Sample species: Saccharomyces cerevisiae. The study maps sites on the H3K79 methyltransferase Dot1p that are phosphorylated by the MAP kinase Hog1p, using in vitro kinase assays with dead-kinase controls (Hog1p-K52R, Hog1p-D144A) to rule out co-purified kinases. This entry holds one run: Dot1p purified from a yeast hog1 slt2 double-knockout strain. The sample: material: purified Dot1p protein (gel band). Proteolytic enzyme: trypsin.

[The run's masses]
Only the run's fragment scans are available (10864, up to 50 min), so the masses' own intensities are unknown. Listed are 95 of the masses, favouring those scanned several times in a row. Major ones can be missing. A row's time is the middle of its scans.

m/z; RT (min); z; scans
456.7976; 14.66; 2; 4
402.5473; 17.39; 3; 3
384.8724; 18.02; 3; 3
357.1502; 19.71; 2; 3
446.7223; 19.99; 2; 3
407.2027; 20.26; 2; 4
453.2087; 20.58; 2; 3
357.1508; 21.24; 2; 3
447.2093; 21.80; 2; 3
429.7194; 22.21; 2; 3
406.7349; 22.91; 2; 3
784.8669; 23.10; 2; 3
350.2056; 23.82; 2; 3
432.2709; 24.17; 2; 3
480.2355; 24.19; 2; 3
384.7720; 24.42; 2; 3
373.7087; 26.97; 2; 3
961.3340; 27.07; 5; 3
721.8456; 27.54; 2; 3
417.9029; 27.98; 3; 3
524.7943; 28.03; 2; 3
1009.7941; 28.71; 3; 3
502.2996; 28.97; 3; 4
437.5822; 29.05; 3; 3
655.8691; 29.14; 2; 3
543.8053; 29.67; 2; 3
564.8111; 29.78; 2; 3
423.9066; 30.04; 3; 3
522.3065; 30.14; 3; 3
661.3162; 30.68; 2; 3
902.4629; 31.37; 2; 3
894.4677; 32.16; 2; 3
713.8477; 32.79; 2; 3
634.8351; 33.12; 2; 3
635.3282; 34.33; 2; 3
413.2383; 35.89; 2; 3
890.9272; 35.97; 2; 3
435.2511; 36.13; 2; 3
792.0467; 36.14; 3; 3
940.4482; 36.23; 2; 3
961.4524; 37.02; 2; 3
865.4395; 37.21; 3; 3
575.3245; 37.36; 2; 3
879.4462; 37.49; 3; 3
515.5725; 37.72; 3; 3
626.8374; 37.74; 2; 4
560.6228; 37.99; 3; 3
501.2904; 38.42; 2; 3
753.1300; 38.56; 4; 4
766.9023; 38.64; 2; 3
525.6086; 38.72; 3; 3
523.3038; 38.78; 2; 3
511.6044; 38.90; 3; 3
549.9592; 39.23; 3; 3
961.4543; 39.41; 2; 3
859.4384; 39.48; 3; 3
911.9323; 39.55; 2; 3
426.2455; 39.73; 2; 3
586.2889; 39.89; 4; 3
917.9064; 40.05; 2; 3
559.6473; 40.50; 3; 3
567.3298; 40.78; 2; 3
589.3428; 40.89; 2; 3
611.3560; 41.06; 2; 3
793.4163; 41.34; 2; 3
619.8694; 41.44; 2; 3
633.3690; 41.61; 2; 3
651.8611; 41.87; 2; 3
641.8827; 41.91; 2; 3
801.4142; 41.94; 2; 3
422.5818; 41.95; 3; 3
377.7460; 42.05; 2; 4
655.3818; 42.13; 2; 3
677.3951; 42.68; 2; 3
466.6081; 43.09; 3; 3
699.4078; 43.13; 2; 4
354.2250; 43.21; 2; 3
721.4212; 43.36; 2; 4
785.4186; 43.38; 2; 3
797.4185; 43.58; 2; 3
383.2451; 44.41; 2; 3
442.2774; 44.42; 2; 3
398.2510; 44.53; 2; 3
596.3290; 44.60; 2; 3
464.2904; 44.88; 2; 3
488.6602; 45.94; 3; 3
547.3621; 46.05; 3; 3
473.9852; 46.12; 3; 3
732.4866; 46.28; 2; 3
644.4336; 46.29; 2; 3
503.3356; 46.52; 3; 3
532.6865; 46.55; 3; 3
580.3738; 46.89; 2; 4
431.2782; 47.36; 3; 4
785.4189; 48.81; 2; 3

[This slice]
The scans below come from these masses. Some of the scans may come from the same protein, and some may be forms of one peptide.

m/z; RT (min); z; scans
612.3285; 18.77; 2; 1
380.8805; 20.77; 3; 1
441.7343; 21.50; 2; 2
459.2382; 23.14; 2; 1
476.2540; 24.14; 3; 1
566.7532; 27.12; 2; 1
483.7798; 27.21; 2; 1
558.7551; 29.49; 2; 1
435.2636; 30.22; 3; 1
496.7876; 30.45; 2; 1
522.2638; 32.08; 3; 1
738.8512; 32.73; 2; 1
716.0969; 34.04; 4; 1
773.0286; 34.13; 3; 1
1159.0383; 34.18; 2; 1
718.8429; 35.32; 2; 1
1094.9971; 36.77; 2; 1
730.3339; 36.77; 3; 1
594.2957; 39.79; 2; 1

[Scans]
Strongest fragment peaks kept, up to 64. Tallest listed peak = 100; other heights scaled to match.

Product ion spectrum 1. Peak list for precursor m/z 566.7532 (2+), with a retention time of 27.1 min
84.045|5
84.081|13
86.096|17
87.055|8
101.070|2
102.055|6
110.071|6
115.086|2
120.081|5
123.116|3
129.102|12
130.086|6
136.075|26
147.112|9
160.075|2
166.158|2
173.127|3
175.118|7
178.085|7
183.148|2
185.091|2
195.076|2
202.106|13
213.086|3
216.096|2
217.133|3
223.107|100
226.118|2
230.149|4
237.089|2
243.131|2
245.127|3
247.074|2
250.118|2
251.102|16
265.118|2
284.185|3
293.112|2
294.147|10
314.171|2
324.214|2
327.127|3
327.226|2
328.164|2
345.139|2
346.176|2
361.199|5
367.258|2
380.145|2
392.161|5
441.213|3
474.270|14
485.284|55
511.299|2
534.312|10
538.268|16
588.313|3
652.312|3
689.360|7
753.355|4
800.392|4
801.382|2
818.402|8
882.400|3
Leading candidate: SYETNPFM[Oxidation]K [near certain]
Assigned peaks: a2 (223.107), imm. Y (136.075), y4 (538.268), b2 (251.102), y4-CH4SO (474.270), imm. K-NH3 (84.081), y1-H2O (129.102), y2 (294.147), y1 (147.112), y7-CH4SO (818.402), imm. N (87.055), y6-CH4SO (689.360), imm. E (102.055), y1-NH3 (130.086), imm. F (120.081), internal PFM[Oxidation] (392.161), imm. E-H2O (84.045), y2-CH4SO (230.149), y6 (753.355), y7 (882.400), internal PF (245.127), y5-CH4SO (588.313), internal PF-CO (217.133), y3 (441.213), internal ETN-H2O (327.127), y5 (652.312), internal TN (216.096), internal YE (293.112), internal YE-CO (265.118), internal ETN (345.139), b3 (380.145)

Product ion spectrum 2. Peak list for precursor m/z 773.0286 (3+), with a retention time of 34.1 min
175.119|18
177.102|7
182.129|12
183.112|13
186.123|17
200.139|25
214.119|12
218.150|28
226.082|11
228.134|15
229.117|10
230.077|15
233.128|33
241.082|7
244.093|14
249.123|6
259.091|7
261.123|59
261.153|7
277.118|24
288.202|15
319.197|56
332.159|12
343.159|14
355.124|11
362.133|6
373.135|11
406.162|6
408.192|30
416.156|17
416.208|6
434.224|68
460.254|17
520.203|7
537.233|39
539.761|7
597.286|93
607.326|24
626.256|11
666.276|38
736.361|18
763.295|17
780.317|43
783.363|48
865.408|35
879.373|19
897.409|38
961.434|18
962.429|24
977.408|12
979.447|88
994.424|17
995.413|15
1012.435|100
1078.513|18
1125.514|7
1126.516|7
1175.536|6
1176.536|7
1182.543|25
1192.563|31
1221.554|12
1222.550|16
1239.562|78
Leading candidate: KAPYFEENVGGIDNWYDTAK [near certain]
Assigned peaks: y8 (1012.435), y5 (597.286), b8 (979.447), y11 (1239.562), y4 (434.224), internal PY (261.123), y3 (319.197), y6 (783.363), internal PYFEEN (780.317), internal PYFE (537.233), internal PYFEE (666.276), y7 (897.409), b7 (865.408), internal PY-CO (233.128), b11 (1192.563), internal PYF (408.192), y2 (218.150), y10 (1182.543), b2 (200.139), internal FE (277.118), b8-NH3 (962.429), b5 (607.326), b9 (1078.513), b6 (736.361), b8-H2O (961.434), internal NV-CO (186.123), internal DNW (416.156), y8-H2O (994.424), b4 (460.254), y11-H2O iso1 (1222.550), internal GGI (228.134), internal DN (230.077), y8-NH3 (995.413), internal EN (244.093), internal ENV (343.159), b2-NH3 (183.112), internal NV (214.119), internal APY (332.159), y11-H2O (1221.554), b2-H2O (182.129), internal EN-H2O (226.082), internal EEN-H2O (355.124), internal EEN (373.135), internal ID (229.117), y9 iso1 (1126.516), internal FEEN (520.203), internal EE-H2O (241.082), internal EE (259.091), b9²⁺ (539.761), b11-NH3 iso1 (1176.536), y9 (1125.514), internal FEE (406.162), y4-H2O (416.208), internal FE-CO (249.123), b11-NH3 (1175.536)

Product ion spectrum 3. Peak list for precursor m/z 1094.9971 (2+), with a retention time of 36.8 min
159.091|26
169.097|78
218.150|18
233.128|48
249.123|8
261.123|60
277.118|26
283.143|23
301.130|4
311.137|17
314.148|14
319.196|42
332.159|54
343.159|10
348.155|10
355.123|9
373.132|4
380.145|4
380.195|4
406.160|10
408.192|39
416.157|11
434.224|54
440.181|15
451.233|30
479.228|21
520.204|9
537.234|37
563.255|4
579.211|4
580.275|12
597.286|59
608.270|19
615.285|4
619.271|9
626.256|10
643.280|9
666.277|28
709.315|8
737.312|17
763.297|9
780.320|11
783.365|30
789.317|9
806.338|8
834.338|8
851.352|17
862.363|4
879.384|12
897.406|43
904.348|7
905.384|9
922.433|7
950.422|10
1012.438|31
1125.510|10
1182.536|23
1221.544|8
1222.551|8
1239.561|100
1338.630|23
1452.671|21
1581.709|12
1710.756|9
Compared with scan 2, this peptide measures about 128.08 Da lighter. Shared peaks include scan 2's y4, y5, y6, y7, y8, y9, y10 and y11. Moved by the same mass: that scan's b6 to 608.270 (b5 here), b7 to 737.312 (b6 here), b8 to 851.352 (b7 here), b9 to 950.422 (b8 here).
Leading candidate: APYFEENVGGIDNWYDTAK [near certain]
Assigned peaks: y11 (1239.561), b2 (169.097), internal PY (261.123), y5 (597.286), b3 (332.159), y4 (434.224), internal PY-CO (233.128), y7 (897.406), y3 (319.196), internal PYF (408.192), internal PYFE (537.234), y8 (1012.438), y6 (783.365), a4 (451.233), internal PYFEE (666.277), imm. W (159.091), internal FE (277.118), y10 (1182.536), y12 (1338.630), internal YF-CO (283.143), b4 (479.228), y13 (1452.671), b5 (608.270), y2 (218.150), b7 (851.352), internal YF (311.137), b6 (737.312), internal YFE (440.181), b3-H2O (314.148), y14 (1581.709), a5 (580.275), internal DNW (416.157), internal PYFEEN (780.320), b8 (950.422), internal FEE (406.160), y9 (1125.510), internal ENV (343.159), internal FEEN (520.204), y15 (1710.756), internal EEN-H2O (355.123), a6 (709.315), y11-H2O iso1 (1222.551), y11-H2O (1221.544), internal FE-CO (249.123), a8 (922.433), internal YDT (380.145), internal EEN (373.132), internal NW (301.130)

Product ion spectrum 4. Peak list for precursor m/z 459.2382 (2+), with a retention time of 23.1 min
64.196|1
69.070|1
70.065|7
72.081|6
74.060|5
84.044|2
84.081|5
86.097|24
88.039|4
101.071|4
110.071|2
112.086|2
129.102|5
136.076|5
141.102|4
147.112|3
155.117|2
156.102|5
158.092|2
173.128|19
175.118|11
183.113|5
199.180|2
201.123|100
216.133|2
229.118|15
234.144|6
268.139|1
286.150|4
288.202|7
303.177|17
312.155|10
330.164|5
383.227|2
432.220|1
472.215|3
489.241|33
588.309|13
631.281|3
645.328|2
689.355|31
Leading candidate: DITVGEQR [near certain]
Assigned peaks: a2 (201.123), y4 (489.241), y6 (689.355), imm. L/I (86.097), y2 (303.177), b2 (229.118), y5 (588.309), y1 (175.118), b3-H2O (312.155), imm. V (72.081), imm. T (74.060), b3 (330.164), y2-NH3 (286.150), a1 (88.039), imm. Q (101.071), y4-NH3 (472.215), y1-NH3 (158.092), imm. R-NH3 (112.086), imm. E-H2O (84.044), y3 (432.220)

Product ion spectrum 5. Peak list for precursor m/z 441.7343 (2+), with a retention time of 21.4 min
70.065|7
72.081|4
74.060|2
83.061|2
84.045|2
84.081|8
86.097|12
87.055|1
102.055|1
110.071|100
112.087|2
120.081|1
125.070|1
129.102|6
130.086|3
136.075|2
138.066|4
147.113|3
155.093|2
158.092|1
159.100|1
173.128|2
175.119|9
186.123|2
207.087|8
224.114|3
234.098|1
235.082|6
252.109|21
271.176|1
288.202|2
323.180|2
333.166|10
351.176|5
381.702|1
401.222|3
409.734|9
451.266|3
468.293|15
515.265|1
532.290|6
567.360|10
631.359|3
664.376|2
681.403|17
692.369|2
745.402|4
Leading candidate: HNVPM[Oxidation]IR [near certain]
Assigned peaks: imm. H (110.071), b2 (252.109), y6-CH4SO (681.403), y4-CH4SO (468.293), imm. L/I (86.097), y5-CH4SO (567.360), b3-H2O (333.166), prec-CH4SO²⁺ (409.734), y1 (175.119), imm. P (70.065), y4 (532.290), b2-NH3 (235.082), b3 (351.176), imm. V (72.081), y6 (745.402), y5 (631.359), a2 (224.114), a3 (323.180), y2 (288.202), imm. R-NH3 (112.087), imm. N (87.055), y1-NH3 (158.092), y4-NH3 (515.265), b2-H2O (234.098), y2-NH3 (271.176)

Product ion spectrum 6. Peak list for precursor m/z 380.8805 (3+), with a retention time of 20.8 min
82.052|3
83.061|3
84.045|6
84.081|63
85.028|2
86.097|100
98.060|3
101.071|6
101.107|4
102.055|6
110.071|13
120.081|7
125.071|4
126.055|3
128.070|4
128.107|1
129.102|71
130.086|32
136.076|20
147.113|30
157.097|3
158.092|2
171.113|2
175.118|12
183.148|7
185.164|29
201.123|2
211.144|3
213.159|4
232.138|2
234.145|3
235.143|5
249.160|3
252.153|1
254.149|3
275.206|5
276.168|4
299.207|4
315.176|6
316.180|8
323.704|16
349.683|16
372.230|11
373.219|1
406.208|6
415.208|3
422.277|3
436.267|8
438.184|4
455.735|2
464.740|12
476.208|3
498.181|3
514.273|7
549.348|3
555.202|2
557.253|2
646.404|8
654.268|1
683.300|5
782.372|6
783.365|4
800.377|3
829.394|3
Leading candidate: not identified

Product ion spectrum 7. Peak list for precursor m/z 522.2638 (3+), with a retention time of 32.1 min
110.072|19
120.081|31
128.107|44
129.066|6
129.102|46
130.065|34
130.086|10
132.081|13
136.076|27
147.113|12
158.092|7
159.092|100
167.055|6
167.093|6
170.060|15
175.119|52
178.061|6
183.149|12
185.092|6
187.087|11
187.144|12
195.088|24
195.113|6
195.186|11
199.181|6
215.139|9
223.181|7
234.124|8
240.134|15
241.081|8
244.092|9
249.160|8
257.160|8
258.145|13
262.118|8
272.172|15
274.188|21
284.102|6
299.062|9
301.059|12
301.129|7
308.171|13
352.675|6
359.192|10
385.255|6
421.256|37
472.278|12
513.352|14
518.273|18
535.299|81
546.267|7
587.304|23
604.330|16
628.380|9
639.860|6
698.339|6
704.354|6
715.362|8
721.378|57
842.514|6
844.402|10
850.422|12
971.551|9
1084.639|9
Leading candidate: KETLDQEWNFVR [near certain]
Assigned peaks: imm. W (159.092), y4 (535.299), y5 (721.378), y1 (175.119), y3 (421.256), imm. F (120.081), b5 (587.304), y2 (274.188), y4-NH3 (518.273), b2-H2O (240.134), b2 (258.145), y6 (850.422), b4 (472.278), internal TL-CO (187.144), b3 (359.192), b7 (844.402), internal TL (215.139), internal DQ (244.092), internal NF-CO (234.124), internal NF (262.118), y2-NH3 (257.160), b6 (715.362), internal WN (301.129), y1-NH3 (158.092), y5-NH3²⁺ (352.675), b6-NH3 (698.339), y5-NH3 (704.354)

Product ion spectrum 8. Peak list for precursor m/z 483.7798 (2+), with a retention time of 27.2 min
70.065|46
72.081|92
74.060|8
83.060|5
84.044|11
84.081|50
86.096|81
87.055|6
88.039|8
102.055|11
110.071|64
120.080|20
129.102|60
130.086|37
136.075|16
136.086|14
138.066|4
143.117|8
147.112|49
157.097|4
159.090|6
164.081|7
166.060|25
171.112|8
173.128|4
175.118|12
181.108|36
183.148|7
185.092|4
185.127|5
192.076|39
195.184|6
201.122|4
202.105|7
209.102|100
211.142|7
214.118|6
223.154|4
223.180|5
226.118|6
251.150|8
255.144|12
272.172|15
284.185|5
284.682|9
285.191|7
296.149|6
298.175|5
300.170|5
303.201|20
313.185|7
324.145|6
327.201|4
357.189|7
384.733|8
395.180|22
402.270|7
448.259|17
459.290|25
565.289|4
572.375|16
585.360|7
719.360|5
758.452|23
Leading candidate: AHWIGVGVK [near certain]
Assigned peaks: b2 (209.102), imm. V (72.081), imm. L/I (86.096), imm. H (110.071), y1-H2O (129.102), imm. K-NH3 (84.081), y1 (147.112), y1-NH3 (130.086), a2 (181.108), y5 (459.290), y7 (758.452), b3 (395.180), y3 (303.201), y8²⁺ (448.259), y6 (572.375), internal WI-CO (272.172), internal IG-CO (143.117), internal IG (171.112), y3-H2O (285.191), internal WIG (357.189), y4 (402.270), internal GVGV (313.185), internal HW (324.145), imm. W (159.090), internal HW-CO (296.149), internal GVG (214.118), internal WI (300.170), internal GV (157.097), b5 (565.289), internal IGVG (327.201)

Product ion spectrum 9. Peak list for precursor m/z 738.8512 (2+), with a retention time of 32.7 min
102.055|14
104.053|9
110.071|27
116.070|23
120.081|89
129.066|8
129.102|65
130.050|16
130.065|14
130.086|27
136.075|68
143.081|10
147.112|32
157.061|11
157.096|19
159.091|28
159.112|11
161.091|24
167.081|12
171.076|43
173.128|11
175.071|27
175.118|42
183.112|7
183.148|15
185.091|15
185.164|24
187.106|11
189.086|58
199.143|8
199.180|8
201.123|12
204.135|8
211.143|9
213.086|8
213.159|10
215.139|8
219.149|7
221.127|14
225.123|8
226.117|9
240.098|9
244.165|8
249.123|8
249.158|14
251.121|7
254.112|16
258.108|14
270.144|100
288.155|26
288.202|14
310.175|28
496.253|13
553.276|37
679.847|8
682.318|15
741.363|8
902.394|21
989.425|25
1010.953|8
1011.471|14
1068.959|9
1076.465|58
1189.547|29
Leading candidate: TSVLSSGYEGWYK [near certain]
Assigned peaks: b3-H2O (270.144), imm. Y (136.075), y1-H2O (129.102), b2 (189.086), y9 (1076.465), b2-H2O (171.076), y4 (553.276), y1 (147.112), y10 (1189.547), imm. W (159.091), y2 (310.175), y1-NH3 (130.086), internal SS (175.071), b3 (288.155), y8 (989.425), internal VL-CO (185.164), a2 (161.091), y7 (902.394), y5 (682.318), imm. E (102.055), y3 (496.253), internal LS (201.123), internal SV (187.106), internal SS-H2O (157.061), internal SV-CO (159.112), internal LS-CO (173.128), internal VL (213.159), internal LS-H2O (183.112)

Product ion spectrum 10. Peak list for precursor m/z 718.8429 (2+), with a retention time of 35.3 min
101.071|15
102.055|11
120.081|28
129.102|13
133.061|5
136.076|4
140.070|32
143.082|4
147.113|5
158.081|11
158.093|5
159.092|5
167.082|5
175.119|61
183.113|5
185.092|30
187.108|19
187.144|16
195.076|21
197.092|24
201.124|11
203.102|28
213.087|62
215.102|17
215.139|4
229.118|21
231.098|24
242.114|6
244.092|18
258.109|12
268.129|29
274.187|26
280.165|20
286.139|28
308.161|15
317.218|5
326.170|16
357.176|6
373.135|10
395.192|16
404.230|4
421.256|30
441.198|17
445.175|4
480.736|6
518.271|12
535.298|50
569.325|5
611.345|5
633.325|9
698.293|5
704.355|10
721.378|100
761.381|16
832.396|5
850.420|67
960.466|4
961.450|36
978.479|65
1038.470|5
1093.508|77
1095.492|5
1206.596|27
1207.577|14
Relative to scan 7, this peptide measures about 128.10 Da lighter. Shared peaks include scan 7's y1, y2, y3, y4, y5 and y6. Moved by the same mass: scan 7's b3 to 231.098 (b2 here).
Leading candidate: ETLDQEWNFVR [near certain]
Assigned peaks: y5 (721.378), y8 (1093.508), y6 (850.420), y7 (978.479), b2-H2O (213.087), y1 (175.119), y4 (535.298), y7-NH3 (961.450), y3 (421.256), imm. F (120.081), a2 (203.102), y9 (1206.596), y2 (274.187), b2 (231.098), internal LD (229.118), internal DQ (244.092), b4-H2O (441.198), b3-H2O (326.170), internal TL-CO (187.144), imm. Q (101.071), internal QE (258.109), y4-NH3 (518.271), internal LD-CO (201.124), a1 (102.055), internal DQE (373.135), y5-NH3 (704.355), y7-H2O²⁺ (480.736), internal LDQ (357.176), b6-H2O (698.293), imm. W (159.092), y1-NH3 (158.093), internal TL (215.139), y3-NH3 (404.230), y7-H2O (960.466)

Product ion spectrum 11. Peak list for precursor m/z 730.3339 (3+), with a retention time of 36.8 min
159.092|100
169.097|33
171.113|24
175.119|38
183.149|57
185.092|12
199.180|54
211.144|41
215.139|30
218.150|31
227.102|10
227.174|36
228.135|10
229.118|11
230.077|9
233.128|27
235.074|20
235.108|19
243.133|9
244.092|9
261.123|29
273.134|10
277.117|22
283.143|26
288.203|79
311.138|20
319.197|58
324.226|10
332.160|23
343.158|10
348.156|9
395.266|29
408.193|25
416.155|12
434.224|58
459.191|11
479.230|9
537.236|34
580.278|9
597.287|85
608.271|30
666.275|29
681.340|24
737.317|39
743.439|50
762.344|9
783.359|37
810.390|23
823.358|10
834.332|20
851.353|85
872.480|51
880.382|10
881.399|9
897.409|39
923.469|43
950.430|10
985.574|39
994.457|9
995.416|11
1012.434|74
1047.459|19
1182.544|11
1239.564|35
The same neutral mass as scan 3, in a different charge state and at about the same time. Shared peaks include that scan's y3, y4, y5, y6, y7, y8, y10 and y11.
Leading candidate: APYFEENVGGIDNWYDTAK [near certain]
Assigned peaks: imm. W (159.092), y5 (597.287), b7 (851.353), y8 (1012.434), y3 (319.197), y4 (434.224), b6 (737.317), y7 (897.409), y6 (783.359), y11 (1239.564), internal PYFE (537.236), b2 (169.097), y2 (218.150), b5 (608.271), internal PY (261.123), internal PYFEE (666.275), internal PY-CO (233.128), internal YF-CO (283.143), internal PYF (408.193), internal GI (171.113), b3 (332.160), internal FE (277.117), b7-NH3 (834.332), internal YF (311.138), internal DNW (416.155), y8-NH3 (995.416), internal ID (229.118), y10 (1182.544), a7 (823.358), y7-NH3 (880.382), internal ENV (343.158), b8 (950.430), internal GGI (228.135), internal EN (244.092), a5 (580.278), internal DN (230.077), b4 (479.230)

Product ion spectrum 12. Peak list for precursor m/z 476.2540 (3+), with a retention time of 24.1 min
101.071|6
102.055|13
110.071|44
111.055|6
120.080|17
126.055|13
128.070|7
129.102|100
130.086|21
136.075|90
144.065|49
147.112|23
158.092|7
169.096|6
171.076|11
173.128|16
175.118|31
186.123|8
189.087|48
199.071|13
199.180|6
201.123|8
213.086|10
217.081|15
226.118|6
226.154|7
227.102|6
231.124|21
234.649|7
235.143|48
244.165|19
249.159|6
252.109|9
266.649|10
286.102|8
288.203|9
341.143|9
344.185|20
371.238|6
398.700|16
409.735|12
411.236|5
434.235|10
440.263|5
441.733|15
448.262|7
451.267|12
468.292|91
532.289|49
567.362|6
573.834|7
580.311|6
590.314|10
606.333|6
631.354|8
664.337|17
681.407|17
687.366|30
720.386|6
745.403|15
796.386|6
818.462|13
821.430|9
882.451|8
Relative to scan 5, this peptide measures about 544.29 Da heavier. Shared peaks include that scan's y1, y2, y4, y5 and y6. Moved by the same mass: scan 5's b2 to 796.386 (b7 here).
Leading candidate: DTSIKHNVPM[Oxidation]IR [near certain]
Assigned peaks: y4-CH4SO (468.292), y4 (532.289), a2 (189.087), imm. H (110.071), y1 (175.118), y6-CH4SO (681.407), b6-H2O (664.337), b7²⁺ (398.700), y6 (745.403), y7²⁺ (441.733), b2 (217.081), y7-CH4SO (818.462), b2-H2O (199.071), y7-CH4SO²⁺ (409.735), y4²⁺ (266.649), y2 (288.203), y7 (882.451), y5 (631.354), b3-H2O (286.102), y1-NH3 (158.092), y4-CH4SO²⁺ (234.649), b7 (796.386), y3-CH4SO (371.238), y5-CH4SO (567.362)

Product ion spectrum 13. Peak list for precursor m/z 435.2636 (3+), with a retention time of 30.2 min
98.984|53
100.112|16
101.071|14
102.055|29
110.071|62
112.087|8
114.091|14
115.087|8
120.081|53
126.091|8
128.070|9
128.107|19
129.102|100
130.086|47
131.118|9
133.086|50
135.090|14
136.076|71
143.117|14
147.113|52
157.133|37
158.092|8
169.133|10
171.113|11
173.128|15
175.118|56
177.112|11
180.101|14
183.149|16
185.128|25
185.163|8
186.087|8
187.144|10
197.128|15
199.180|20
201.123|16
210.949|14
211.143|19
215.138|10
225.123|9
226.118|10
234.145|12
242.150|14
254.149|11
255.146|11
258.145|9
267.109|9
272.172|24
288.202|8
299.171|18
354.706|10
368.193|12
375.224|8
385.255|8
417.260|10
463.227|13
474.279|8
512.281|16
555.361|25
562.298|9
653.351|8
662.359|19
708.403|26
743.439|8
Leading candidate: IALQGIPVHEVK [very likely]
Assigned peaks: y1-H2O (129.102), imm. H (110.071), y1 (147.113), y1-NH3 (130.086), a2 (157.133), imm. E (102.055), y6 (708.403), b2 (185.128), internal LQG (299.171), y4 (512.281), imm. Q (101.071), internal PVHE (463.227), y6²⁺ (354.706), internal PVHEV (562.298), y3 (375.224)

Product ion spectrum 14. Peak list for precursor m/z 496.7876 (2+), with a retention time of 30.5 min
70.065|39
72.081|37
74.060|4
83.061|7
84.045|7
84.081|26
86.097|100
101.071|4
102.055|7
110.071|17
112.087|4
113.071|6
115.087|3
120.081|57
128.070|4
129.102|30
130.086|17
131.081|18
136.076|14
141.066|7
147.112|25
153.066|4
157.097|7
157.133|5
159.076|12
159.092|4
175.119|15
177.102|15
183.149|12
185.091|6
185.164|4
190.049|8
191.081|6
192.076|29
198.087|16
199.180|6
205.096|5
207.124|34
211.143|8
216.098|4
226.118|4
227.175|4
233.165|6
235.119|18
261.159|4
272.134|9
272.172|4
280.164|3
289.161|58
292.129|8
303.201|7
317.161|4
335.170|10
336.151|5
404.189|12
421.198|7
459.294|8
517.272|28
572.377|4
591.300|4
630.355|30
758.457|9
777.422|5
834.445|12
Relative to scan 8, this peptide measures about 26.02 Da heavier. The peaks in common include scan 8's y1, y3, y5, y6 and y7. Shifted by that mass: that scan's b2 to 235.119, b3 to 421.198, b5 to 591.300.
Leading candidate: [Delta:H(2)C(2)]-AHWIGVGVK [likely]
Assigned peaks: imm. L/I (86.097), a1 (70.065), imm. V (72.081), a2 (207.124), y1-H2O (129.102), imm. K-NH3 (84.081), y1 (147.112), b2 (235.119), imm. H (110.071), y1-NH3 (130.086), y7 (758.457), y5 (459.294), y3 (303.201), b3 (421.198), y6 (572.377), imm. W (159.092), b5 (591.300)

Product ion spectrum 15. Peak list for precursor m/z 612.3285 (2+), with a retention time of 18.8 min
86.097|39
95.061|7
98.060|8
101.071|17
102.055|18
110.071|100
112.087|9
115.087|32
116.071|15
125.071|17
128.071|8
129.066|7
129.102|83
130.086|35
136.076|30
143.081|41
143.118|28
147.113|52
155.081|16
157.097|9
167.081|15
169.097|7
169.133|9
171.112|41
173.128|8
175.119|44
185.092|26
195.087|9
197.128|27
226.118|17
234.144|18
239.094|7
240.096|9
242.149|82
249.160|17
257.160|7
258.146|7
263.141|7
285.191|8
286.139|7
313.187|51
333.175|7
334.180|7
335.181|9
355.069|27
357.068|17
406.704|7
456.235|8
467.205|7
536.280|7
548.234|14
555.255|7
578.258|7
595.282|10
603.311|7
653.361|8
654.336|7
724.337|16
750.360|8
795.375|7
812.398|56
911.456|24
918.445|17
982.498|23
Leading candidate: AAVAVAQSNHQK [very likely]
Assigned peaks: imm. H (110.071), y1-H2O (129.102), b3 (242.149), y7 (812.398), y1 (147.113), b4 (313.187), b2 (143.081), internal AV (171.112), y1-NH3 (130.086), a2 (115.087), internal AV-CO (143.118), y8 (911.456), y9 (982.498), imm. Q (101.071), b2-H2O (125.071), y6-NH3 (724.337), a4 (285.191), y8²⁺ (456.235), y7-NH3 (795.375), y2-NH3 (258.146), prec-H2O²⁺ (603.311), y7²⁺ (406.704), y2-H2O (257.160)

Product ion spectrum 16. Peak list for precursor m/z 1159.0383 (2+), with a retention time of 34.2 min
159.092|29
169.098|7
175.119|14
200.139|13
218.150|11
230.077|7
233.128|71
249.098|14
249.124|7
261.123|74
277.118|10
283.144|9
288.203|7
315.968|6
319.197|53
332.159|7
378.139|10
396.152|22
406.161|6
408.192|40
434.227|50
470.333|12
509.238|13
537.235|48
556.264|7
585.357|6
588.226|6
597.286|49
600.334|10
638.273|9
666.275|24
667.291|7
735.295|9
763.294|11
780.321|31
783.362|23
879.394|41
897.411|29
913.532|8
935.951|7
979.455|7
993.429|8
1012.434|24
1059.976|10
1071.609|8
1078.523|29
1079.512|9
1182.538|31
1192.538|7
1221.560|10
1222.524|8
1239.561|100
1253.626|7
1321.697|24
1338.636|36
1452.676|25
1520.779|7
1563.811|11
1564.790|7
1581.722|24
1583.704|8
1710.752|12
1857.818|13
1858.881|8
Same neutral mass as scan 2, at another charge and at about the same time. The peaks in common include scan 2's y3, y4, y5, y6, y7, y8, y10 and y11.
Leading candidate: KAPYFEENVGGIDNWYDTAK [near certain]
Assigned peaks: y11 (1239.561), internal PY (261.123), internal PY-CO (233.128), y3 (319.197), y4 (434.227), y5 (597.286), internal PYFE (537.235), y7-H2O (879.394), internal PYF (408.192), y12 (1338.636), y10 (1182.538), internal PYFEEN (780.321), y7 (897.411), b9 (1078.523), imm. W (159.092), y13 (1452.676), y8 (1012.434), y14 (1581.722), internal PYFEE (666.275), y6 (783.362), b2 (200.139), y16 (1857.818), y15 (1710.752), y2 (218.150), internal FE (277.118), y11-H2O (1221.560), y11-NH3 (1222.524), internal FE-CO (249.124), internal APY (332.159), b8 (979.455), internal AP (169.098), internal DN (230.077), internal FEE (406.161)

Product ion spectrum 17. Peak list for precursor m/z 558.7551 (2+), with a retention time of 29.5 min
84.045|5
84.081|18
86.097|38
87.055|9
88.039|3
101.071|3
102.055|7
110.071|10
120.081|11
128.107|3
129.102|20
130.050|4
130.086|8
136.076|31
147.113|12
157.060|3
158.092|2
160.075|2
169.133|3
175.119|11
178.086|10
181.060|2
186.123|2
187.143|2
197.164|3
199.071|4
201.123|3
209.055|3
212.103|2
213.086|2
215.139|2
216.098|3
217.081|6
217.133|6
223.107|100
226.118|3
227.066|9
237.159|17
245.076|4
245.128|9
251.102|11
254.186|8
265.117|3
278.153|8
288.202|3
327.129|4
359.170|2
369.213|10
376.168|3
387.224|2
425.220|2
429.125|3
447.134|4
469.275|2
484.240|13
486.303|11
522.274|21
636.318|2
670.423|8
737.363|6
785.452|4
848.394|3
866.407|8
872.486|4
Against scan 1, the neutral mass is about 16.00 Da lighter. The peaks in common include that scan's b2 and y1. Moved by the same mass: that scan's y2 to 278.153, y3 to 425.220, y4 to 522.274, y5 to 636.318, y6 to 737.363.
Leading candidate: SYETNPFMK [near certain]
Assigned peaks: a2 (223.107), imm. Y (136.076), y4 (522.274), y1-H2O (129.102), imm. K-NH3 (84.081), y1 (147.113), b2 (251.102), imm. F (120.081), internal PF (245.128), imm. N (87.055), y7 (866.407), y2 (278.153), y1-NH3 (130.086), imm. E (102.055), internal PF-CO (217.133), y6 (737.363), imm. E-H2O (84.045), y7-H2O (848.394), internal PFM (376.168), internal TN (216.098), internal NP (212.103), y5 (636.318), internal NPF (359.170), y3 (425.220)

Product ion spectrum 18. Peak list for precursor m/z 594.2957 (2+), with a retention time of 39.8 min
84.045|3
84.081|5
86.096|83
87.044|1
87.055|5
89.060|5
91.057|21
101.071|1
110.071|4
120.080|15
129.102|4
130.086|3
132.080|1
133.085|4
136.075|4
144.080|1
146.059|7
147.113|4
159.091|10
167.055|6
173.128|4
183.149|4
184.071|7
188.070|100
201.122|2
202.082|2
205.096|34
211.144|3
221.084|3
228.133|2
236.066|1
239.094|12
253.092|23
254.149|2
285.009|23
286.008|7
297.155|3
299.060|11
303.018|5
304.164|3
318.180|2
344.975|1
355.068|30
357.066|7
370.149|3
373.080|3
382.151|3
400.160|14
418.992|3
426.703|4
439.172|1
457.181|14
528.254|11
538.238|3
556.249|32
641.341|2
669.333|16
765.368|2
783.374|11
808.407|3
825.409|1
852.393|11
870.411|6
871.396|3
Leading candidate: DHFGVINSIW [near certain]
Assigned peaks: imm. L/I (86.096), y1 (205.096), b5 (556.249), b2 (253.092), b6 (669.333), imm. F (120.080), b3 (400.160), b4 (457.181), b7 (783.374), a5 (528.254), b8-H2O (852.393), imm. W (159.091), internal NS-H2O (184.071), b8 (870.411), imm. N (87.055), b8-H2O²⁺ (426.703), imm. H (110.071), internal SI-CO (173.128), internal FGV (304.164), b5-H2O (538.238), b3-H2O (382.151), internal NS (202.082), internal IN (228.133), y2 (318.180), a6 (641.341), b7-H2O (765.368), internal SI (201.122), b4-H2O (439.172)

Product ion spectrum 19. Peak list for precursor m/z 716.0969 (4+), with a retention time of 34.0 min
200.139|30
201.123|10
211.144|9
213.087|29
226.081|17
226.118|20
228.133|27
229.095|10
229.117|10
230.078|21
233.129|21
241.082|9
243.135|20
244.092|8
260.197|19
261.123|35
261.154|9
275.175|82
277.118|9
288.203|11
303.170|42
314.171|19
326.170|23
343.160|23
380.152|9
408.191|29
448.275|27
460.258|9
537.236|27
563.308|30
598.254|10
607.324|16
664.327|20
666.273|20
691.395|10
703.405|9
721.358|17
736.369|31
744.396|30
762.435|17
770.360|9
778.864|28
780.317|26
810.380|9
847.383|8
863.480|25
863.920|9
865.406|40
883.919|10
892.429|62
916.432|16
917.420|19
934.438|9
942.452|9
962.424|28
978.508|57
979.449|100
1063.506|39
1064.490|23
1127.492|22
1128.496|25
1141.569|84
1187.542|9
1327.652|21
Against scan 2, the neutral mass is about 544.29 Da heavier. The peaks in common include scan 2's b2, b4, b5, b6, b7 and b8. Moved by the same mass: that scan's y2 to 762.435 (y7 here), y3 to 863.480 (y8 here), y4 to 978.508 (y9 here), y5 to 1141.569 (y10 here), y6 to 1327.652 (y11 here).
Leading candidate: KAPYFEENVGGIDNWYDTAKDTSIK [near certain]
Assigned peaks: b8 (979.449), y10 (1141.569), y16²⁺ (892.429), y9 (978.508), b7 (865.406), y19²⁺ (1063.506), internal PY (261.123), b6 (736.369), y5 (563.308), b2 (200.139), internal PYF (408.191), y13²⁺ (778.864), b8-NH3 (962.424), y4 (448.275), internal PYFE (537.236), internal GGI (228.133), internal PYFEEN (780.317), y8 (863.480), internal ENV (343.160), internal PY-CO (233.129), y11 (1327.652), internal DN (230.078), internal PYFEE (666.273), y11²⁺ (664.327), y2 (260.197), y12²⁺ (721.358), internal EN-H2O (226.081), y7 (762.435), b5 (607.324), y16-NH3²⁺ (883.919), internal SI (201.123), y6 (691.395), internal ID (229.117), b4 (460.258), y13-NH3²⁺ (770.360), y15²⁺ (863.920), internal FE (277.118), b7-H2O (847.383), internal EN (244.092)

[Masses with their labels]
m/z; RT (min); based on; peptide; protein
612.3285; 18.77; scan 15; AAVAVAQSNHQK; EIS1
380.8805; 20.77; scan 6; unknown; -
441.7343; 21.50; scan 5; HNVPM[Oxidation]IR; YJL070C
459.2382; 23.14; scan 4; DITVGEQR; YJL070C
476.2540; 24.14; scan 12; DTSIKHNVPM[Oxidation]IR; YJL070C
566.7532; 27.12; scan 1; SYETNPFM[Oxidation]K; YJL070C
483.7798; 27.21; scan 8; AHWIGVGVK; YJL070C
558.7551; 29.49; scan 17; SYETNPFMK; YJL070C
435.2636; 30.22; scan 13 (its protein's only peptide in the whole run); IALQGIPVHEVK; VID28 (rests on one peptide)
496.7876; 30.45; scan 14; [Delta:H(2)C(2)]-AHWIGVGVK (uncertain); YJL070C, if the peptide is right
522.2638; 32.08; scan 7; KETLDQEWNFVR; YJL070C
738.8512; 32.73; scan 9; TSVLSSGYEGWYK; YJL070C
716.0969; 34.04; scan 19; KAPYFEENVGGIDNWYDTAKDTSIK; YJL070C
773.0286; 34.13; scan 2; KAPYFEENVGGIDNWYDTAK; YJL070C
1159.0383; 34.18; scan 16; KAPYFEENVGGIDNWYDTAK; YJL070C
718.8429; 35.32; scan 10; ETLDQEWNFVR; YJL070C
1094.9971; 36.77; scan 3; APYFEENVGGIDNWYDTAK; YJL070C
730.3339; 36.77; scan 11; APYFEENVGGIDNWYDTAK; YJL070C
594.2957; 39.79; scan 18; DHFGVINSIW; YJL070C

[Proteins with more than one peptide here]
- Scans 1, 2, 3, 4, 5, 7, 8, 9, 10, 11, 12, 16, 17, 18 and 19: 12 peptides of Inactive deaminase YJL070C (YJL070C, P40361). These scans cover residues 743-759, 809-862 and 867-888 of its 888 residues. Scan 14 may belong here too.